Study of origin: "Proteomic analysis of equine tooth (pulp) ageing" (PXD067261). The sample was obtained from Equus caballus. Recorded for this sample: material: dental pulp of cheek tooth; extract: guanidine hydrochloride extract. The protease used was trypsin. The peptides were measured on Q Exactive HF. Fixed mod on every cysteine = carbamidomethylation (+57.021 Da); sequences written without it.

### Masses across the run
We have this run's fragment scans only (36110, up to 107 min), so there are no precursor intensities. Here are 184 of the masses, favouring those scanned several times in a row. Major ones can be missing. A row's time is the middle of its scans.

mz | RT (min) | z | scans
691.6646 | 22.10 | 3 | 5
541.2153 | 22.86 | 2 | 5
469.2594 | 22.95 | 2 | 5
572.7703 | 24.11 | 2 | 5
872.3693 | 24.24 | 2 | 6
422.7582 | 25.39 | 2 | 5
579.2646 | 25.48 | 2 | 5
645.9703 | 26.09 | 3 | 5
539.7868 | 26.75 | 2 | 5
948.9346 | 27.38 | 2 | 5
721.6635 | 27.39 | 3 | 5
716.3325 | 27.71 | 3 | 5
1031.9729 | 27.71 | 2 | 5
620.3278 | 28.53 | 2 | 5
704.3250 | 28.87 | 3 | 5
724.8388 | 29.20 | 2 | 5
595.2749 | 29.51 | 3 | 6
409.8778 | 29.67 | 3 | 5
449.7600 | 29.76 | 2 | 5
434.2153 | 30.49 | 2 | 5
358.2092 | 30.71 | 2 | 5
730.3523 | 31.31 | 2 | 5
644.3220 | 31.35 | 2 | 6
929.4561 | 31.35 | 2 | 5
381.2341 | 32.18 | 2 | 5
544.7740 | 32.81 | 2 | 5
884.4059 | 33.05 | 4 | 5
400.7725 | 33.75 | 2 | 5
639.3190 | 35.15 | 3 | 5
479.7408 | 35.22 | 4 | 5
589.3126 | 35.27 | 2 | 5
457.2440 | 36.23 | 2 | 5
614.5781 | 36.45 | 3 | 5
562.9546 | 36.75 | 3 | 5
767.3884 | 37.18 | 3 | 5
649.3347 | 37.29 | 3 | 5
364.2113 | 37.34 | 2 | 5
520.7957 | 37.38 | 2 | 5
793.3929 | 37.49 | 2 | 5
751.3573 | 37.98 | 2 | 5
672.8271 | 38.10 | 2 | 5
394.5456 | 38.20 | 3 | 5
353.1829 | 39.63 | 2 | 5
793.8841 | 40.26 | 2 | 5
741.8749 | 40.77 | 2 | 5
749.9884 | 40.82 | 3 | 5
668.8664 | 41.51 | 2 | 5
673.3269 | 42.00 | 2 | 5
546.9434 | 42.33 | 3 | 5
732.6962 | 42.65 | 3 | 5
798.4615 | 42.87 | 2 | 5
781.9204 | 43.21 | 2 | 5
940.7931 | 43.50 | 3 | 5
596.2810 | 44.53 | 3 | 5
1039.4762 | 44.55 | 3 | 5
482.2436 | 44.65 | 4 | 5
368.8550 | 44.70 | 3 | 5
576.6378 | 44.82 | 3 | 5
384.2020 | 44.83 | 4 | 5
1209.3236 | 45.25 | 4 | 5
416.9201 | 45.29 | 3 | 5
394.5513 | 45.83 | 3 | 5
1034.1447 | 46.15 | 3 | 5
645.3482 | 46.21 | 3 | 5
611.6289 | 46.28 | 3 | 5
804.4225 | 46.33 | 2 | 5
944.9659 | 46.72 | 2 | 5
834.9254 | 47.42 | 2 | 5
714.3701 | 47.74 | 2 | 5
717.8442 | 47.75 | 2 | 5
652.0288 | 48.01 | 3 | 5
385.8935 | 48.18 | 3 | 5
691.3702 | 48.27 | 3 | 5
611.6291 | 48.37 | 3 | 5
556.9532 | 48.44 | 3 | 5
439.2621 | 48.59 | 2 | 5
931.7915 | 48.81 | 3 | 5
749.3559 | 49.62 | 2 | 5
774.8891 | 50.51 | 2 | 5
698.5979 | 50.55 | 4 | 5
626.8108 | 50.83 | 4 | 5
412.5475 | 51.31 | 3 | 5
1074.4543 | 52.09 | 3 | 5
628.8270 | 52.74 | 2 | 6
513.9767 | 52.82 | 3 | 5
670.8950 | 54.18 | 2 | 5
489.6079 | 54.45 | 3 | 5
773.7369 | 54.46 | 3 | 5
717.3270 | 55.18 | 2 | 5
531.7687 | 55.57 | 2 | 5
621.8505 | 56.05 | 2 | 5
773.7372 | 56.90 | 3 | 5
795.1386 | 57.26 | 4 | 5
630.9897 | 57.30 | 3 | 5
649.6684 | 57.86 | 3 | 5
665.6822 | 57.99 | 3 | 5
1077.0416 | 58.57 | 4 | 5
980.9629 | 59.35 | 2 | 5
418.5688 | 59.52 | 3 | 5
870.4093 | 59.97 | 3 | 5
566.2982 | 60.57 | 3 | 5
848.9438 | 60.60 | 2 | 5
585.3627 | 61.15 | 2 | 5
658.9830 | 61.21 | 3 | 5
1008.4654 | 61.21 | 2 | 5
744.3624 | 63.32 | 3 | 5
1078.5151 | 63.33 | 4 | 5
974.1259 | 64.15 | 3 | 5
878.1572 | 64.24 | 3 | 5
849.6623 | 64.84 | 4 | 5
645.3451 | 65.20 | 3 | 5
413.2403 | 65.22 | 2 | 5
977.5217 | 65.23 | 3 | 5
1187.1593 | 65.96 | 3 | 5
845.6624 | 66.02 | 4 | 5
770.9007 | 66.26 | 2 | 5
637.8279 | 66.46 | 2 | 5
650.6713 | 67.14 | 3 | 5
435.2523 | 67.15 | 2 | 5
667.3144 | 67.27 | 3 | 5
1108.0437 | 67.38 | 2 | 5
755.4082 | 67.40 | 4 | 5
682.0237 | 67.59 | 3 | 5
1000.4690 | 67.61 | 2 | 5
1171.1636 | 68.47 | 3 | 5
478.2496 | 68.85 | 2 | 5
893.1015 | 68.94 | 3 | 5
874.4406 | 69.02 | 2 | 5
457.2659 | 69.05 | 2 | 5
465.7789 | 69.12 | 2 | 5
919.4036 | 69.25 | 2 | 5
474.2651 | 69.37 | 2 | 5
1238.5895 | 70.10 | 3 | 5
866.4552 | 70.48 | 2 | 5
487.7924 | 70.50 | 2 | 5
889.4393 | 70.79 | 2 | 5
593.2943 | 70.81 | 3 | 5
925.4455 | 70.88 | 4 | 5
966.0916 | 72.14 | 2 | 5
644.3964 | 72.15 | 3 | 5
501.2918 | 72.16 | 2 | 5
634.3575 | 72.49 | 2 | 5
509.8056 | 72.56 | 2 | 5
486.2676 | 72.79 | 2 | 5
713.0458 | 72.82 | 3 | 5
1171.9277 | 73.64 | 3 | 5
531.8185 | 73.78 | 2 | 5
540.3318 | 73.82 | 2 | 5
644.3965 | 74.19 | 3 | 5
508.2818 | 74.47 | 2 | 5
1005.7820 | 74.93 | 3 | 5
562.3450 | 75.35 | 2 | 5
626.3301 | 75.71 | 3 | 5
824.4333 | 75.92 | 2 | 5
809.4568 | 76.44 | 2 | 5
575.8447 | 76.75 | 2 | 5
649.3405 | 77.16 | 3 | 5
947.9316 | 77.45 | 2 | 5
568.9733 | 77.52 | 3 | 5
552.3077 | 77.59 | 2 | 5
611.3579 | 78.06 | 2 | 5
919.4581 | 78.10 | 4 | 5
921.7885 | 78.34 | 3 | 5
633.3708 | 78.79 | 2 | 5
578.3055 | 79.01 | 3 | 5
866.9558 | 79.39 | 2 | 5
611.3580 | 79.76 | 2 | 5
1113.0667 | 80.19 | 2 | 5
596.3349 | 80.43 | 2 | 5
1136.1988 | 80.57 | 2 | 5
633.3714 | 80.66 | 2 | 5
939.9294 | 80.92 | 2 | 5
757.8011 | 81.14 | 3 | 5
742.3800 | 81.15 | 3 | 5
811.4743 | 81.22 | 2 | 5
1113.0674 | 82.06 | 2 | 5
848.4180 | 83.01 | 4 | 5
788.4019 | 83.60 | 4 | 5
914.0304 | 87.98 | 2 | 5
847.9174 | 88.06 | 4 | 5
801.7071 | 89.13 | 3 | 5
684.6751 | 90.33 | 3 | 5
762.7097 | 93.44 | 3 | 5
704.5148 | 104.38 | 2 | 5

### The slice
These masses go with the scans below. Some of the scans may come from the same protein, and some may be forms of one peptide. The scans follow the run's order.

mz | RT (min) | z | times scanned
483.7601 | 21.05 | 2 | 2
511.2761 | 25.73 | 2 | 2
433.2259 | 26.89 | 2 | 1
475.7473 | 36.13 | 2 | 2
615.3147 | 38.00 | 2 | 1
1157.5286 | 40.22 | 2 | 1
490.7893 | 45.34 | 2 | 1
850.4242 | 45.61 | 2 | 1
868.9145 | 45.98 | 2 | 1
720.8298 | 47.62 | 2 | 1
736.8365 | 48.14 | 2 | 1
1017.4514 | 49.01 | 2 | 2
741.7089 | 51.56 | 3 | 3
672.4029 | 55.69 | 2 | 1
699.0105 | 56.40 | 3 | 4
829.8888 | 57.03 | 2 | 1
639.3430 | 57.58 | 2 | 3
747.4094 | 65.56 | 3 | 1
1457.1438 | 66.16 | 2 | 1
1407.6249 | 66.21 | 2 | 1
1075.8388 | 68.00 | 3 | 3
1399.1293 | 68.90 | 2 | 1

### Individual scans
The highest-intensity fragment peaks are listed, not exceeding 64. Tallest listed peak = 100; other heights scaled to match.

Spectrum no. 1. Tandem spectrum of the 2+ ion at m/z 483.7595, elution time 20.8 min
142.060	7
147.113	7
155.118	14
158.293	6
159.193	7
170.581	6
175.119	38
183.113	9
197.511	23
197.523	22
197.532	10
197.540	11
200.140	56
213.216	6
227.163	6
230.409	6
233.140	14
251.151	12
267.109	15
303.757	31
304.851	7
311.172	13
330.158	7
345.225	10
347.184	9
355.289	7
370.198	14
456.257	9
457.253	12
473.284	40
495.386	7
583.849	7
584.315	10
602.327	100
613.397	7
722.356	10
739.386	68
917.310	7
Best match: NLHEQGLR (highly likely)
Source protein: Collagen alpha-2(VI) chain (COL6A2, A0A9L0T114)
Fragment ions:
m/z 175.119: y1
m/z 345.225: y3
m/z 473.284: y4
m/z 602.327: y5
m/z 739.386: y6
m/z 370.198: y6^2
m/z 456.257: y4-NH3
m/z 584.315: y5-H2O
m/z 722.356: y6-NH3
m/z 347.184: b3-H2O
m/z 200.140: a2
m/z 251.151: int LH
m/z 267.109: int HE

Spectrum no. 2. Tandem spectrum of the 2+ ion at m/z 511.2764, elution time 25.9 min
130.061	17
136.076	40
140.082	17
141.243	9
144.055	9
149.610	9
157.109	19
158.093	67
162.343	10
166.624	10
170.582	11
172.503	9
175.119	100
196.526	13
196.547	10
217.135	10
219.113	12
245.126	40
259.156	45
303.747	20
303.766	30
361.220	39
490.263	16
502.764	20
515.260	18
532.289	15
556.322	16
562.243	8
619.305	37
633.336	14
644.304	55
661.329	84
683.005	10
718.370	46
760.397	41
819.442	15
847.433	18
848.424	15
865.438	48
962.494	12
Best match: RFVEEVSR (almost certain)
Source protein: Collagen alpha-2(VI) chain (COL6A2, A0A9L0T114)
Fragment ions:
m/z 175.119: y1
m/z 361.220: y3
m/z 490.263: y4
m/z 619.305: y5
m/z 718.370: y6
m/z 865.438: y7
m/z 532.289: b4
m/z 661.329: b5
m/z 760.397: b6
m/z 847.433: b7
m/z 157.109: y1-H2O
m/z 158.093: y1-NH3
m/z 245.126: y2-NH3
m/z 848.424: y7-NH3
m/z 515.260: b4-NH3
m/z 644.304: b5-NH3
m/z 633.336: a5
m/z 819.442: a7
m/z 502.764: precursor-NH3^2

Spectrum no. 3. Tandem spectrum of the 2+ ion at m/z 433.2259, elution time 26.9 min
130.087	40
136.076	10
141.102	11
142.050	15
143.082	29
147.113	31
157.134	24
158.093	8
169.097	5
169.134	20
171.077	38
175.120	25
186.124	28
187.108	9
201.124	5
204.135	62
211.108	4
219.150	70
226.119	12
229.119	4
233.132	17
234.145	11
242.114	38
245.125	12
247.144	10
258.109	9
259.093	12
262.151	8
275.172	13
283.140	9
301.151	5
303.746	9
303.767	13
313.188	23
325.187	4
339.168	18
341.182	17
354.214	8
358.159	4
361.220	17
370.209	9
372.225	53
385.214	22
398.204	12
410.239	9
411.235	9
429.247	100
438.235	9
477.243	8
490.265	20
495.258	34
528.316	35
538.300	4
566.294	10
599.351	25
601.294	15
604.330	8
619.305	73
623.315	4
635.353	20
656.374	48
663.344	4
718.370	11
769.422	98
Relative to scan 2, the neutral mass is about 156.10 Da lighter. The peaks in common include scan 2's y1, y3, y4, y5 and y6.
Best match: FVEEVSR (almost certain)
Source protein: Collagen alpha-2(VI) chain (COL6A2, A0A9L0T114)
Fragment ions:
m/z 175.120: y1
m/z 262.151: y2
m/z 361.220: y3
m/z 490.265: y4
m/z 619.305: y5
m/z 718.370: y6
m/z 247.144: b2
m/z 158.093: y1-NH3
m/z 245.125: y2-NH3
m/z 601.294: y5-H2O
m/z 301.151: y5-H2O^2
m/z 219.150: a2
m/z 358.159: int VEE

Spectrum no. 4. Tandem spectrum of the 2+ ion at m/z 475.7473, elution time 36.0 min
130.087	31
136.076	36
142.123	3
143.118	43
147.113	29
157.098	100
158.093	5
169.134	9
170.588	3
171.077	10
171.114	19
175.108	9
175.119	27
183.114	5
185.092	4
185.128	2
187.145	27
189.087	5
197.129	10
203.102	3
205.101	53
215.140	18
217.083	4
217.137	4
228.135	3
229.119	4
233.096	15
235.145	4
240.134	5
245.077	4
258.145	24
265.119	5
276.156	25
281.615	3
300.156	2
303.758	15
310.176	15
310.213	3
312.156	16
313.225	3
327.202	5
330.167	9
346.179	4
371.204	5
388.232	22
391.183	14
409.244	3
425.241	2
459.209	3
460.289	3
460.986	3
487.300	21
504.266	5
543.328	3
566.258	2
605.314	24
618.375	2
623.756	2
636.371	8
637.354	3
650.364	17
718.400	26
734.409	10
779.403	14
Best match: TMITLDEK (almost certain)
Source protein: Mimecan (OGN, F6PVJ6)
Fragment ions:
m/z 147.113: y1
m/z 276.156: y2
m/z 391.183: y3
m/z 504.266: y4
m/z 605.314: y5
m/z 718.400: y6
m/z 233.096: b2
m/z 346.179: b3
m/z 130.087: y1-NH3
m/z 258.145: y2-H2O
m/z 205.101: a2
m/z 312.156: int TLD-H2O
m/z 330.167: int TLD
m/z 459.209: int TLDE

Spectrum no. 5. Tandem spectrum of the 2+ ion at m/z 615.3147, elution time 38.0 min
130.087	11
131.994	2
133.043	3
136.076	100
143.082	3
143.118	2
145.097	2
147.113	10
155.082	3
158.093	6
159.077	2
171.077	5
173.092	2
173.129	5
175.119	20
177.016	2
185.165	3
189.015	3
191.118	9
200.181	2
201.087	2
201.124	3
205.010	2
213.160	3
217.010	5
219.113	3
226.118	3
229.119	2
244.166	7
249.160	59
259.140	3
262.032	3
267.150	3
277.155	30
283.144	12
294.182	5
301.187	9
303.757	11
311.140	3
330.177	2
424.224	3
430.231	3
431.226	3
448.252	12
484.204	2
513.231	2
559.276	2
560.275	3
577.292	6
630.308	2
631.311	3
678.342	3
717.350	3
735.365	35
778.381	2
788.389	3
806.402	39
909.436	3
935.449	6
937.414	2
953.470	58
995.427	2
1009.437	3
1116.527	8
Best match: IYFAGTETATR (almost certain)
Source protein: Amine oxidase [flavin-containing] A (MAOA, Q5NU32)
Fragment ions:
m/z 175.119: y1
m/z 448.252: y4
m/z 577.292: y5
m/z 678.342: y6
m/z 735.365: y7
m/z 806.402: y8
m/z 953.470: y9
m/z 1116.527: y10
m/z 277.155: b2
m/z 424.224: b3
m/z 158.093: y1-NH3
m/z 330.177: y3-NH3
m/z 431.226: y4-NH3
m/z 717.350: y7-H2O
m/z 788.389: y8-H2O
m/z 249.160: a2
m/z 145.097: int TA-CO
m/z 155.082: int TA-H2O
m/z 159.077: int GT
m/z 173.092: int TA
m/z 191.118: int FA-CO
m/z 219.113: int FA
m/z 283.144: int YF-CO
m/z 311.140: int YF
m/z 136.076: Imm-Y

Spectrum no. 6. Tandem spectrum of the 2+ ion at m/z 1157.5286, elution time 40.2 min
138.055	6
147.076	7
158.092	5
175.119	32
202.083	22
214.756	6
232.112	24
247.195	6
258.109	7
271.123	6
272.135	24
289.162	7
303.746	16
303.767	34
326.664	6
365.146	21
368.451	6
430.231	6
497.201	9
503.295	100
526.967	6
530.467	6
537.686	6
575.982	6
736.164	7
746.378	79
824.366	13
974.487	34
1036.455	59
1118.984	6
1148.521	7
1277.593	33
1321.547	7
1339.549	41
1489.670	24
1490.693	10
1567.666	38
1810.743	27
Best match: SNYATMRPDSTDIDQDTINR isolated at M+1 (highly likely)
Source protein: Collagen alpha-2(VI) chain (COL6A2, A0A9L0T114)
Fragment ions:
m/z 175.119: y1
m/z 289.162: y2
m/z 503.295: y4
m/z 746.378: y6
m/z 974.487: y8
m/z 1277.593: y11
m/z 1489.670: y13
m/z 202.083: b2
m/z 365.146: b3
m/z 824.366: b7
m/z 1036.455: b9
m/z 1339.549: b12
m/z 1567.666: b14
m/z 1810.743: b16
m/z 158.092: y1-NH3
m/z 272.135: y2-NH3
m/z 1321.547: b12-H2O
m/z 1148.521: precursor-NH3^2

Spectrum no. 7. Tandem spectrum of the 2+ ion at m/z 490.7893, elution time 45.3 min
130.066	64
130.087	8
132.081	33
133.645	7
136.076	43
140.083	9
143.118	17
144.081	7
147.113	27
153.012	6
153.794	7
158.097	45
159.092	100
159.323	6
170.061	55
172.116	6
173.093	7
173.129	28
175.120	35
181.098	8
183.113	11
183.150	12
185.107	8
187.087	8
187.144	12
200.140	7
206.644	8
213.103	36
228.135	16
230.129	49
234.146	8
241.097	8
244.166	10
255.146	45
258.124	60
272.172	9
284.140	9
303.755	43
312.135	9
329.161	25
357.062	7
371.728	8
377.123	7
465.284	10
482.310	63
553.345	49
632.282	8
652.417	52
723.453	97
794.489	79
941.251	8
Best match: WAAVAPLPR (almost certain)
Source protein: BTB domain-containing protein (LOC111771768, A0A3Q2KYR8)
Fragment ions:
m/z 175.120: y1
m/z 272.172: y2
m/z 482.310: y4
m/z 553.345: y5
m/z 652.417: y6
m/z 723.453: y7
m/z 794.489: y8
m/z 258.124: b2
m/z 329.161: b3
m/z 255.146: y2-NH3
m/z 465.284: y4-NH3
m/z 230.129: a2
m/z 159.092: Imm-W

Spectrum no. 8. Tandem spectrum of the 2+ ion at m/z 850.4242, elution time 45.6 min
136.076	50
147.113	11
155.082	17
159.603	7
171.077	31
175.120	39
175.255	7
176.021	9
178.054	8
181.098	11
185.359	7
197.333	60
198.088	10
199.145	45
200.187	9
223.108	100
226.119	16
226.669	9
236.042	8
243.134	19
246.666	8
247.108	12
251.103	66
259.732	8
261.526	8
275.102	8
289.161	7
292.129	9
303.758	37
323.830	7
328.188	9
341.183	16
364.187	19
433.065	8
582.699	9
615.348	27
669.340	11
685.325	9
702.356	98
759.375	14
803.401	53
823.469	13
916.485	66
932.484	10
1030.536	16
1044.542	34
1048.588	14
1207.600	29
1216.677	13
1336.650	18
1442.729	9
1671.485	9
Best match: SYIEYQLTPTNTNR (almost certain)
Source protein: Sorting nexin 9 (SNX9, A0A9L0SRS6)
Fragment ions:
m/z 175.120: y1
m/z 289.161: y2
m/z 702.356: y6
m/z 803.401: y7
m/z 916.485: y8
m/z 1044.542: y9
m/z 1207.600: y10
m/z 1336.650: y11
m/z 251.103: b2
m/z 364.187: b3
m/z 685.325: y6-NH3
m/z 223.108: a2
m/z 243.134: int IE
m/z 292.129: int YQ
m/z 136.076: Imm-Y

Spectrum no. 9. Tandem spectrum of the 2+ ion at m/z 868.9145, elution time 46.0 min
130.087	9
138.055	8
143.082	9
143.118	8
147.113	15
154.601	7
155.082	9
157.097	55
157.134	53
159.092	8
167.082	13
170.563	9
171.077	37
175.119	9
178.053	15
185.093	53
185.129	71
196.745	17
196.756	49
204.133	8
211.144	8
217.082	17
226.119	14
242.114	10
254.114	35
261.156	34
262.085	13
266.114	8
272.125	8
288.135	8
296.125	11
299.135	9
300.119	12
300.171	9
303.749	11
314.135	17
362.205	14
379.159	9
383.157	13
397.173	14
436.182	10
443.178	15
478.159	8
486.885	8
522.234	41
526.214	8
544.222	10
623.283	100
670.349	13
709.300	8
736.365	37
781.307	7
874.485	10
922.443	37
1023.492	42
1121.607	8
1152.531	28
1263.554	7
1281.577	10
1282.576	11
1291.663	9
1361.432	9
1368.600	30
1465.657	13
Best match: LASPSEETWITCTNK (almost certain)
Source protein: Scavenger receptor cysteine-rich type 1 protein M130 (CD163, A0A9L0SDX4)
Fragment ions:
m/z 147.113: y1
m/z 261.156: y2
m/z 362.205: y3
m/z 522.234: y4
m/z 623.283: y5
m/z 736.365: y6
m/z 922.443: y7
m/z 1023.492: y8
m/z 1152.531: y9
m/z 1281.577: y10
m/z 1368.600: y11
m/z 1465.657: y12
m/z 185.129: b2
m/z 130.087: y1-NH3
m/z 1263.554: y10-H2O
m/z 157.134: a2
m/z 157.097: int SP-CO
m/z 167.082: int SP-H2O
m/z 185.093: int SP
m/z 217.082: int SE
m/z 254.114: int SPS-H2O
m/z 262.085: int TC
m/z 272.125: int SPS
m/z 288.135: int TW
m/z 296.125: int PSE-H2O
m/z 300.171: int WI
m/z 314.135: int PSE
m/z 443.178: int PSEE
m/z 544.222: int PSEET
m/z 159.092: Imm-W
m/z 1282.576: y10 M+1

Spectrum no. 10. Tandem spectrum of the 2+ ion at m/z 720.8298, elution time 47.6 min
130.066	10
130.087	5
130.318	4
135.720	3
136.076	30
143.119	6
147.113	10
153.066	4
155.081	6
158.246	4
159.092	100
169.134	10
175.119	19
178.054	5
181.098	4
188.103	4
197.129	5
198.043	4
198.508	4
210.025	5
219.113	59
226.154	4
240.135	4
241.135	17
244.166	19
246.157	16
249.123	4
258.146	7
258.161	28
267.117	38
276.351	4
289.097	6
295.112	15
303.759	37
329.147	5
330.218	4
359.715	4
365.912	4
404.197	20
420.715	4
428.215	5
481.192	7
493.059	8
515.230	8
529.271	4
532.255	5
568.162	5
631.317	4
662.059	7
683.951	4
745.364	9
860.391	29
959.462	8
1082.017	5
Best match: YMWVDNVQCPK isolated at M+1 (almost certain)
Source protein: Scavenger receptor cysteine-rich type 1 protein M130 (CD163, A0A9L0SDX4)
Fragment ions:
m/z 147.113: y1
m/z 244.166: y2
m/z 404.197: y3
m/z 532.255: y4
m/z 631.317: y5
m/z 745.364: y6
m/z 860.391: y7
m/z 959.462: y8
m/z 295.112: b2
m/z 481.192: b3
m/z 130.087: y1-NH3
m/z 226.154: y2-H2O
m/z 515.230: y4-NH3
m/z 267.117: a2
m/z 289.097: int QC
m/z 329.147: int VDN
m/z 428.215: int VDNV
m/z 136.076: Imm-Y
m/z 159.092: Imm-W

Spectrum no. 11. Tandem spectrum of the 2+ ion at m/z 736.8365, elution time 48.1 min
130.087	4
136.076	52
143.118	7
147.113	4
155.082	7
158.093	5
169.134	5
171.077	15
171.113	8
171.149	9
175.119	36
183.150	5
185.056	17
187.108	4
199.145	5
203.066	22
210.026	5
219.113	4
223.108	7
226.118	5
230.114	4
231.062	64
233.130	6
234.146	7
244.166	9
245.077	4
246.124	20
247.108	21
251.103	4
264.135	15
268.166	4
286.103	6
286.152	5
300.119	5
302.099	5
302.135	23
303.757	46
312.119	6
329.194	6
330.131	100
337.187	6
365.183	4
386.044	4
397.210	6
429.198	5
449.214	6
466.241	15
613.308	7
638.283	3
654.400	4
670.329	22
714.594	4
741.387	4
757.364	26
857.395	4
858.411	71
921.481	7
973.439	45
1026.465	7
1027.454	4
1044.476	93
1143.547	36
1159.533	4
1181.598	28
Best match: DDVVADTSGFYQR (almost certain)
Source protein: Annexin (ANXA5, A0A3Q2I5B6)
Fragment ions:
m/z 175.119: y1
m/z 466.241: y3
m/z 613.308: y4
m/z 670.329: y5
m/z 757.364: y6
m/z 858.411: y7
m/z 973.439: y8
m/z 1044.476: y9
m/z 1143.547: y10
m/z 231.062: b2
m/z 330.131: b3
m/z 429.198: b4
m/z 158.093: y1-NH3
m/z 286.152: y2-NH3
m/z 449.214: y3-NH3
m/z 1026.465: y9-H2O
m/z 1027.454: y9-NH3
m/z 312.119: b3-H2O
m/z 203.066: a2
m/z 302.135: a3
m/z 143.118: int VA-CO
m/z 171.113: int VA
m/z 171.149: int VV-CO
m/z 199.145: int VV
m/z 136.076: Imm-Y

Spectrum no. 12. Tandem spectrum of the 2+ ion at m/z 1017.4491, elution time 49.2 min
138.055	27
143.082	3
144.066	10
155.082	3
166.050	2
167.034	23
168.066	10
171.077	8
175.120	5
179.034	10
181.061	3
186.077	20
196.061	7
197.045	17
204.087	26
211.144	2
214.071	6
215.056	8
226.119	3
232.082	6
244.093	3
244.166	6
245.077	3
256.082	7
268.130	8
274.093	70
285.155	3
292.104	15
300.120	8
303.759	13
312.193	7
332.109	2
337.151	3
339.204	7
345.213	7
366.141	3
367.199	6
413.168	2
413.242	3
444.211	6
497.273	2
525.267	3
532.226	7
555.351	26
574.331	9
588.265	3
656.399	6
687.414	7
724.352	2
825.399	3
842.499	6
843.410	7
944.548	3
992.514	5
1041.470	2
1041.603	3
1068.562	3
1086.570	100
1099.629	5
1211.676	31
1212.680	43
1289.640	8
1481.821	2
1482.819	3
Best match: DESVTPLTPK + O-linked sugar of composition HexNAc1Hex1NeuAc2 (+947.323 Da) (site open) (highly likely)
Source protein: Mimecan (OGN, F6PVJ6)
Fragment ions:
m/z 244.166: y2
m/z 345.213: y3
m/z 555.351: y5
m/z 656.399: y6
m/z 842.499: y8
m/z 245.077: b2
m/z 332.109: b3
m/z 532.226: b5
m/z 843.410: b8
m/z 413.242: y8-NH3^2
m/z 413.168: b4-H2O
m/z 724.352: b7-H2O
m/z 825.399: b8-H2O
m/z 138.055: HexNAc fragment oxonium
m/z 144.066: HexNAc fragment oxonium
m/z 168.066: HexNAc-2H2O oxonium
m/z 186.077: HexNAc-H2O oxonium
m/z 204.087: HexNAc oxonium
m/z 274.093: NeuAc-H2O oxonium
m/z 292.104: NeuAc oxonium
m/z 366.141: HexHexNAc oxonium
m/z 1086.570: Y0
m/z 1289.640: Y1
m/z 211.144: int PL
m/z 312.193: int TPL

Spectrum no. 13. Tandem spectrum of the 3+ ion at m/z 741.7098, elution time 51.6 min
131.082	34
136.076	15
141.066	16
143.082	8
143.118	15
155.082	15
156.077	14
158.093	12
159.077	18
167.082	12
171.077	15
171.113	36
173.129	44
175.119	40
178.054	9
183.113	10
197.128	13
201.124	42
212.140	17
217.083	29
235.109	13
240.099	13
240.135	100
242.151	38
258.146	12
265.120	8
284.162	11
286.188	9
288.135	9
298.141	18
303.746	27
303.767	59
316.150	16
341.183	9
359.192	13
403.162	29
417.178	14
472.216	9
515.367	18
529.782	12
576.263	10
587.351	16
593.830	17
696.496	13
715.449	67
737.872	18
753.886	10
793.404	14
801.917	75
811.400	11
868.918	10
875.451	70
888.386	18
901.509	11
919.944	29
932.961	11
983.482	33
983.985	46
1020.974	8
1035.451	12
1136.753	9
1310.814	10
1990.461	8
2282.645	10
Best match: GTVTDFPGFDERADAEVLRK (highly likely)
Source protein: Annexin (ANXA5, A0A3Q2I5B6)
Fragment ions:
m/z 515.367: y4
m/z 715.449: y6
m/z 901.509: y8
m/z 593.830: y10^2
m/z 801.917: y14^2
m/z 875.451: y15^2
m/z 932.961: y16^2
m/z 983.482: y17^2
m/z 159.077: b2
m/z 258.146: b3
m/z 359.192: b4
m/z 286.188: y2-NH3
m/z 793.404: y14-NH3^2
m/z 141.066: b2-H2O
m/z 240.135: b3-H2O
m/z 341.183: b4-H2O
m/z 131.082: a2
m/z 298.141: int VTD-H2O
m/z 316.150: int VTD
m/z 417.178: int DFPG
m/z 472.216: int DERA
m/z 983.985: y17^2 M+1

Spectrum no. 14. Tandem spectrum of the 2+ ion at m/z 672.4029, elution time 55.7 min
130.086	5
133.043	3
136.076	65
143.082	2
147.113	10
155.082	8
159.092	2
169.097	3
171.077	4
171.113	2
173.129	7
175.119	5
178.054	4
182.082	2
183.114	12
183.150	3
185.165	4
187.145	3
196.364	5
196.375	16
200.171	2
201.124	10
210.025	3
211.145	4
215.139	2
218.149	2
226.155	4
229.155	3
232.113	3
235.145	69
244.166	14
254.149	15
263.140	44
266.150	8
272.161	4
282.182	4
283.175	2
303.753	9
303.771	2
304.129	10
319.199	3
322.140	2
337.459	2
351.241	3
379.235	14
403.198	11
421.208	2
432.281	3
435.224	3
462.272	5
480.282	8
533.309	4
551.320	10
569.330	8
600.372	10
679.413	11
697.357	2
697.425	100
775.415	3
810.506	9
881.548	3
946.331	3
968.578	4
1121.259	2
Best match: YVISAIPPALTAK (almost certain)
Source protein: Amine oxidase [flavin-containing] A (MAOA, Q5NU32)
Fragment ions:
m/z 147.113: y1
m/z 218.149: y2
m/z 319.199: y3
m/z 432.281: y4
m/z 600.372: y6
m/z 697.425: y7
m/z 810.506: y8
m/z 881.548: y9
m/z 968.578: y10
m/z 263.140: b2
m/z 130.086: y1-NH3
m/z 201.124: y2-NH3
m/z 679.413: y7-H2O
m/z 235.145: a2
m/z 169.097: int PA
m/z 183.150: int IP-CO
m/z 187.145: int LT-CO
m/z 211.145: int IP
m/z 215.139: int LT
m/z 254.149: int ISA-H2O
m/z 266.150: int PPA
m/z 272.161: int ISA
m/z 282.182: int AIP
m/z 379.235: int AIPP
m/z 480.282: int PPALT
m/z 551.320: int PPALTA
m/z 136.076: Imm-Y

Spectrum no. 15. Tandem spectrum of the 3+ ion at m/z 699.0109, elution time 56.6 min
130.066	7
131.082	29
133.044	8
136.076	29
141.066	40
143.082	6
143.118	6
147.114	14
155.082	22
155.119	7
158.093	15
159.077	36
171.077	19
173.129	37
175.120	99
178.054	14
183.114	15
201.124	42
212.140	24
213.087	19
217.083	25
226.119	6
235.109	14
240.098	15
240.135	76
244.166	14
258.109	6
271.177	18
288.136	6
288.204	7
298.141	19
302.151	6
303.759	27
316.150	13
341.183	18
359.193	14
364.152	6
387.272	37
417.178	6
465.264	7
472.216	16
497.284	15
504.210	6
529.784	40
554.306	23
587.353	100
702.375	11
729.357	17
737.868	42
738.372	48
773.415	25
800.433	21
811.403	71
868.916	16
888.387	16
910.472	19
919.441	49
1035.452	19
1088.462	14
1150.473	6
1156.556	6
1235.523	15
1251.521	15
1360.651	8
Against scan 13, the neutral mass is about 128.10 Da lighter. Shared peaks include that scan's b2 and b4. Shifted by that mass, divided by the ion's charge: that scan's y4 to 387.272 (y3 here), y6 to 587.353 (y5 here), y8 to 773.415 (y7 here), y10^2 to 529.784 (y9^2 here), y14^2 to 737.868 (y13^2 here).
Best match: GTVTDFPGFDERADAEVLR (almost certain)
Source protein: Annexin (ANXA5, A0A3Q2I5B6)
Fragment ions:
m/z 175.120: y1
m/z 288.204: y2
m/z 387.272: y3
m/z 587.353: y5
m/z 702.375: y6
m/z 773.415: y7
m/z 465.264: y8^2
m/z 529.784: y9^2
m/z 737.868: y13^2
m/z 811.403: y14^2
m/z 868.916: y15^2
m/z 919.441: y16^2
m/z 159.077: b2
m/z 359.193: b4
m/z 158.093: y1-NH3
m/z 271.177: y2-NH3
m/z 1156.556: y10-NH3
m/z 1360.651: y12-NH3
m/z 729.357: y13-NH3^2
m/z 141.066: b2-H2O
m/z 240.135: b3-H2O
m/z 341.183: b4-H2O
m/z 131.082: a2
m/z 155.082: int PG
m/z 173.129: int TV-CO
m/z 183.114: int TV-H2O
m/z 201.124: int TV
m/z 217.083: int TD
m/z 258.109: int ADA
m/z 298.141: int VTD-H2O
m/z 302.151: int FPG
m/z 316.150: int VTD
m/z 364.152: int TDF
m/z 417.178: int DFPG
m/z 472.216: int DERA
m/z 738.372: y13^2 M+1

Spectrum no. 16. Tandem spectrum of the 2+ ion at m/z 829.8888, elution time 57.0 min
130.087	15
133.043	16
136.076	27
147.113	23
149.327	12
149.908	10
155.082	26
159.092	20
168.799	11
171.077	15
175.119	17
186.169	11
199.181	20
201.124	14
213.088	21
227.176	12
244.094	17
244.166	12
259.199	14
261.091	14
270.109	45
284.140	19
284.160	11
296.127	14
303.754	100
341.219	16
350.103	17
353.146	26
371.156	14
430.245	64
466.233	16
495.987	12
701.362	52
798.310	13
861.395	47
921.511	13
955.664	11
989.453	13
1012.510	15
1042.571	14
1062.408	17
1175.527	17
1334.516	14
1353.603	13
Best match: GPDTLWQCPSSPWK (almost certain)
Source protein: Scavenger receptor cysteine-rich type 1 protein M130 (CD163, A0A9L0SDX4)
Fragment ions:
m/z 147.113: y1
m/z 430.245: y3
m/z 701.362: y6
m/z 861.395: y7
m/z 989.453: y8
m/z 1175.527: y9
m/z 155.082: b2
m/z 270.109: b3
m/z 371.156: b4
m/z 130.087: y1-NH3
m/z 353.146: b4-H2O
m/z 466.233: b5-H2O
m/z 213.088: int PD
m/z 284.140: int PW
m/z 133.043: Imm-C(cam)
m/z 159.092: Imm-W

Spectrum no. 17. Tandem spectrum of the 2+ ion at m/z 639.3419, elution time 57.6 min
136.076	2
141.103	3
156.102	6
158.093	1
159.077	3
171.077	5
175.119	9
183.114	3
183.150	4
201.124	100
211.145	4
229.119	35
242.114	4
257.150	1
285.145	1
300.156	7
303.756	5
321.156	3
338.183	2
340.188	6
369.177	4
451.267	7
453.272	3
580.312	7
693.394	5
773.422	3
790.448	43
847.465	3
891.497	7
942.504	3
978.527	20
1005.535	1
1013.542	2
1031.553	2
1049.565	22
Best match: DIASTPLELYR (almost certain)
Source protein: Collagen alpha-2(VI) chain (COL6A2, A0A9L0T114)
Fragment ions:
m/z 175.119: y1
m/z 338.183: y2
m/z 451.267: y3
m/z 580.312: y4
m/z 693.394: y5
m/z 790.448: y6
m/z 891.497: y7
m/z 978.527: y8
m/z 1049.565: y9
m/z 229.119: b2
m/z 300.156: b3
m/z 158.093: y1-NH3
m/z 321.156: y2-NH3
m/z 773.422: y6-NH3
m/z 1031.553: y9-H2O
m/z 369.177: b4-H2O
m/z 201.124: a2
m/z 159.077: int AS
m/z 183.150: int PL-CO
m/z 211.145: int PL
m/z 340.188: int PLE
m/z 453.272: int PLEL
m/z 136.076: Imm-Y

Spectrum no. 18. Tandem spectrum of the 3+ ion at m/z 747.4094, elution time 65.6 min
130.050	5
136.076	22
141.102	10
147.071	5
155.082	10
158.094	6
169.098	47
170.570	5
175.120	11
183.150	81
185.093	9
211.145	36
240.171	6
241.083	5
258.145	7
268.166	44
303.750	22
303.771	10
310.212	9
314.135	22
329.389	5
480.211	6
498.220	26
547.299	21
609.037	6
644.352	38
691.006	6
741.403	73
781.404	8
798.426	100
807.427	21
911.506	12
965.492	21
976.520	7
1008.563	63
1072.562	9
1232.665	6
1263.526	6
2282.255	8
Best match: ASPSPTDPIVPAVPIGPPPAGFR (highly likely)
Source protein: Pyruvate carboxylase (PC, A0A5F5PVH8)
Fragment ions:
m/z 175.120: y1
m/z 547.299: y5
m/z 644.352: y6
m/z 741.403: y7
m/z 798.426: y8
m/z 911.506: y9
m/z 1008.563: y10
m/z 965.492: b10
m/z 1232.665: b13
m/z 158.094: y1-NH3
m/z 781.404: y8-NH3
m/z 141.102: int PA-CO
m/z 155.082: int GP
m/z 169.098: int PA
m/z 183.150: int PI-CO
m/z 185.093: int SP
m/z 211.145: int PI
m/z 268.166: int VPA
m/z 310.212: int PIV
m/z 314.135: int PTD
m/z 498.220: int PSPTD

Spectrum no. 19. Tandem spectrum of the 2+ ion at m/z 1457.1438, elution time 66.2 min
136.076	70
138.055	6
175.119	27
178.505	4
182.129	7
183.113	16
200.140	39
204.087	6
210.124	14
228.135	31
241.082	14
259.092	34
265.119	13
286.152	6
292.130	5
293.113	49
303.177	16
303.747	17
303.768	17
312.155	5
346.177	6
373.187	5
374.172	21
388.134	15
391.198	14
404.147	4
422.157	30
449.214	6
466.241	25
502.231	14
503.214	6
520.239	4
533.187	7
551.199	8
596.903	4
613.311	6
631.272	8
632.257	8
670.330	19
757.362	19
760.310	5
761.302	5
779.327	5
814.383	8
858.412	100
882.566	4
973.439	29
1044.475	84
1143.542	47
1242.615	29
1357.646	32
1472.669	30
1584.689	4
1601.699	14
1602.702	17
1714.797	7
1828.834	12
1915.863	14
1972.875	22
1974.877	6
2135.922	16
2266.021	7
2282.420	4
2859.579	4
Against scan 11, this peptide measures about 1440.61 Da heavier. Shared peaks include scan 11's y3, y4, y5, y6, y7, y8, y9 and y10.
Best match: QVYEEEYGSNLEDDVVADTSGFYQR (almost certain)
Source protein: Annexin (ANXA5, A0A3Q2I5B6)
Fragment ions:
m/z 175.119: y1
m/z 303.177: y2
m/z 466.241: y3
m/z 613.311: y4
m/z 670.330: y5
m/z 757.362: y6
m/z 858.412: y7
m/z 973.439: y8
m/z 1044.475: y9
m/z 1143.542: y10
m/z 1242.615: y11
m/z 1357.646: y12
m/z 1472.669: y13
m/z 1601.699: y14
m/z 1714.797: y15
m/z 1828.834: y16
m/z 1915.863: y17
m/z 1972.875: y18
m/z 228.135: b2
m/z 391.198: b3
m/z 520.239: b4
m/z 286.152: y2-NH3
m/z 449.214: y3-NH3
m/z 1584.689: y14-NH3
m/z 210.124: b2-H2O
m/z 373.187: b3-H2O
m/z 374.172: b3-NH3
m/z 502.231: b4-H2O
m/z 503.214: b4-NH3
m/z 631.272: b5-H2O
m/z 632.257: b5-NH3
m/z 760.310: b6-H2O
m/z 761.302: b6-NH3
m/z 200.140: a2
m/z 241.082: int EE-H2O
m/z 259.092: int EE
m/z 265.119: int YE-CO
m/z 292.130: int YQ
m/z 293.113: int YE
m/z 388.134: int EEE
m/z 404.147: int YEE-H2O
m/z 422.157: int YEE
m/z 551.199: int YEEE
m/z 136.076: Imm-Y
m/z 1602.702: y14 M+1

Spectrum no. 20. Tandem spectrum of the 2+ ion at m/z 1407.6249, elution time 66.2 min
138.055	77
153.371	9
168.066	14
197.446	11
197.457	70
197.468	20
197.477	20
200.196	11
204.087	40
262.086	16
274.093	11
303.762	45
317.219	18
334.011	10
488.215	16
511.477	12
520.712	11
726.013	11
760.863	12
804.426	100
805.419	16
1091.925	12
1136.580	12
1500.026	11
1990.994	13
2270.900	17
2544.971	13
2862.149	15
Best match: NM[Oxidation]NCIEMGGNPLENSGFQPGAFDGLK isolated at M+1 (about even) or NMNCIEM[Oxidation]GGNPLENSGFQPGAFDGLK isolated at M+1 (less likely)
Source protein: Biglycan (BGN, O46403), if the peptide is right
Fragment ions under the best match:
m/z 317.219: y3
m/z 804.426: y8
m/z 1136.580: y11
m/z 262.086: b2
m/z 488.215: int PGAFD

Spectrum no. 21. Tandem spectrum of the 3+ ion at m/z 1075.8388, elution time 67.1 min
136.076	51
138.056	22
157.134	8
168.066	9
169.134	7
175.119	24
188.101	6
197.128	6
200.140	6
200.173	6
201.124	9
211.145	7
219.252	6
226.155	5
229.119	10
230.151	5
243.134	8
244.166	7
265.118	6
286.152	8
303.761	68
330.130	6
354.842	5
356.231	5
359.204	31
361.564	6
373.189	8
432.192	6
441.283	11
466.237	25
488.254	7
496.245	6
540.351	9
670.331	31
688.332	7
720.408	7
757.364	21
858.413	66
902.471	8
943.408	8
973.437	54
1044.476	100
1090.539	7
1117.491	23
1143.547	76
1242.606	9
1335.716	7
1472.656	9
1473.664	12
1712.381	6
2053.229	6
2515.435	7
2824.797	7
Relative to scan 19, the neutral mass is about 312.22 Da heavier. Recurring here: that scan's y5, y6, y7, y8, y9, y10, y11 and y13. Moved by the same mass: scan 19's b2 to 540.351 (b5 here).
Best match: AIKQVYEEEYGSNLEDDVVADTSGFYQR (highly likely)
Source protein: Annexin (ANXA5, A0A3Q2I5B6)
Fragment ions:
m/z 175.119: y1
m/z 466.237: y3
m/z 670.331: y5
m/z 757.364: y6
m/z 858.413: y7
m/z 973.437: y8
m/z 1044.476: y9
m/z 1143.547: y10
m/z 1242.606: y11
m/z 1472.656: y13
m/z 441.283: b4
m/z 540.351: b5
m/z 1090.539: b9
m/z 286.152: y2-NH3
m/z 157.134: a2
m/z 243.134: int LE
m/z 330.130: int DDV
m/z 356.231: int KQV
m/z 136.076: Imm-Y
m/z 1473.664: y13 M+1

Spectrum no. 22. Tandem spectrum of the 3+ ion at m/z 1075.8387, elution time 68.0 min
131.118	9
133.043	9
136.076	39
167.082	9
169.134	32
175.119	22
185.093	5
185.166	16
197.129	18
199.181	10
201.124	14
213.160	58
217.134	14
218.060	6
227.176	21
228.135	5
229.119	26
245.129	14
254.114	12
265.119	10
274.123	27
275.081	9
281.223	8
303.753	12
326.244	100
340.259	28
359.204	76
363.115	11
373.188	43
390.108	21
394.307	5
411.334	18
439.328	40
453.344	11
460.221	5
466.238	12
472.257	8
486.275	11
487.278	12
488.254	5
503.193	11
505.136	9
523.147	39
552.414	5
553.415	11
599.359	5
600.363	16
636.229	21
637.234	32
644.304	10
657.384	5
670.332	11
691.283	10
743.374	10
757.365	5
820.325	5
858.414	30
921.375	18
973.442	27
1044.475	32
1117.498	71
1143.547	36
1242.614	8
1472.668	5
Same precursor as scan 21. Recurring here: that scan's y5, y6, y7, y8, y9, y10, y11 and y13.
Best match: AIKQVYEEEYGSNLEDDVVADTSGFYQR (highly likely)
Source protein: Annexin (ANXA5, A0A3Q2I5B6)
Fragment ions:
m/z 175.119: y1
m/z 466.238: y3
m/z 670.332: y5
m/z 757.365: y6
m/z 858.414: y7
m/z 973.442: y8
m/z 1044.475: y9
m/z 1143.547: y10
m/z 1242.614: y11
m/z 1472.668: y13
m/z 136.076: Imm-Y

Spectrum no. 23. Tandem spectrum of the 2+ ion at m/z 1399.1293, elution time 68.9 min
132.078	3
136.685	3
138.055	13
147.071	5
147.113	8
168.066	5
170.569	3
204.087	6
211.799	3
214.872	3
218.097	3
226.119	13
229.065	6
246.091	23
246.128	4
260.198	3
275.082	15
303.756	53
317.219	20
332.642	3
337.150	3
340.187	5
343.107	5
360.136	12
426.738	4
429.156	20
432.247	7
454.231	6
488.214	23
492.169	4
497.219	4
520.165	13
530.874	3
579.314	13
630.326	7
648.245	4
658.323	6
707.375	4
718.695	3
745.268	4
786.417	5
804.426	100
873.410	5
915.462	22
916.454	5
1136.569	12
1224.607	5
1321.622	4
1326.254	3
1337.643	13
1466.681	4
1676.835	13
Best match: NMNCIEMGGNPLENSGFQPGAFDGLK (almost certain)
Source protein: Biglycan (BGN, O46403)
Fragment ions:
m/z 147.113: y1
m/z 260.198: y2
m/z 317.219: y3
m/z 432.247: y4
m/z 579.314: y5
m/z 707.375: y7
m/z 804.426: y8
m/z 1136.569: y11
m/z 1337.643: y13
m/z 1466.681: y14
m/z 1676.835: y16
m/z 246.091: b2
m/z 360.136: b3
m/z 520.165: b4
m/z 786.417: y8-H2O
m/z 915.462: y9-NH3
m/z 229.065: b2-NH3
m/z 343.107: b3-NH3
m/z 745.268: b6-NH3
m/z 218.097: a2
m/z 492.169: a4
m/z 226.119: int QP
m/z 275.082: int NC
m/z 340.187: int PLE
m/z 454.231: int NPLE
m/z 488.214: int PGAFD

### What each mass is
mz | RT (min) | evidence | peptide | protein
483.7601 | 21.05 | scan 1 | NLHEQGLR | COL6A2
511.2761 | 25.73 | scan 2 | RFVEEVSR | COL6A2
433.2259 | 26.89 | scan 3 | FVEEVSR | COL6A2
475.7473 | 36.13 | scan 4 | TMITLDEK | OGN
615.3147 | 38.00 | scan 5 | IYFAGTETATR | MAOA
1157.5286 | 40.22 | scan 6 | SNYATMRPDSTDIDQDTINR isolated at M+1 | COL6A2
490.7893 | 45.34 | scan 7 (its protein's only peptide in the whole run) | WAAVAPLPR | BTB domain-containing protein (A0A3Q2KYR8) (rests on one peptide)
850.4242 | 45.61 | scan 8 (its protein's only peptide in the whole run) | SYIEYQLTPTNTNR | SNX9 (rests on one peptide)
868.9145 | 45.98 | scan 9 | LASPSEETWITCTNK | CD163
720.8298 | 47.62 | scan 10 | YMWVDNVQCPK isolated at M+1 | CD163
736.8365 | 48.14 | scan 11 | DDVVADTSGFYQR | ANXA5
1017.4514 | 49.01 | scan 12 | DESVTPLTPK with O-linked sugar of composition HexNAc1Hex1NeuAc2 (+947.323 Da) (unlocalised) | OGN
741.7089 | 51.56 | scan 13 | GTVTDFPGFDERADAEVLRK | ANXA5
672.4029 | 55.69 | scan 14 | YVISAIPPALTAK | MAOA
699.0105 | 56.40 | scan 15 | GTVTDFPGFDERADAEVLR | ANXA5
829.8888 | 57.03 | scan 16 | GPDTLWQCPSSPWK | CD163
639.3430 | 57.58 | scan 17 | DIASTPLELYR | COL6A2
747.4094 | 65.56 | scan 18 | ASPSPTDPIVPAVPIGPPPAGFR | Pyruvate carboxylase (A0A5F5PVH8)
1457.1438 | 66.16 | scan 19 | QVYEEEYGSNLEDDVVADTSGFYQR | ANXA5
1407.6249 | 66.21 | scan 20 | NM[Oxidation]NCIEMGGNPLENSGFQPGAFDGLK isolated at M+1 (uncertain) | BGN, if the peptide is right
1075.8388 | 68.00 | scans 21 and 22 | AIKQVYEEEYGSNLEDDVVADTSGFYQR | ANXA5
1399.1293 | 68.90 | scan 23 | NMNCIEMGGNPLENSGFQPGAFDGLK | BGN

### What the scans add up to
- Scans 1, 2, 3, 6 and 17: 5 peptides of Collagen alpha-2(VI) chain (COL6A2, A0A9L0T114). These scans cover residues 190-228 and 849-856 of its 1014 residues.
- Scans 4 and 12: 2 peptides of Mimecan (OGN, F6PVJ6). These scans cover residues 80-87 and 94-103 of its 316 residues.
- Scans 5 and 14: 2 peptides of Amine oxidase [flavin-containing] A (MAOA, Q5NU32). These scans cover residues 268-280 and 430-440 of its 527 residues.
- Scans 9, 10 and 16: 3 peptides of Scavenger receptor cysteine-rich type 1 protein M130 (CD163, A0A9L0SDX4). These scans cover residues 909-933 and 936-950 of its 1136 residues.
- Scans 11, 13, 15, 19, 21 and 22: 5 peptides of Annexin (ANXA5, A0A3Q2I5B6). These scans cover residues 36-55 and 153-180 of its 350 residues.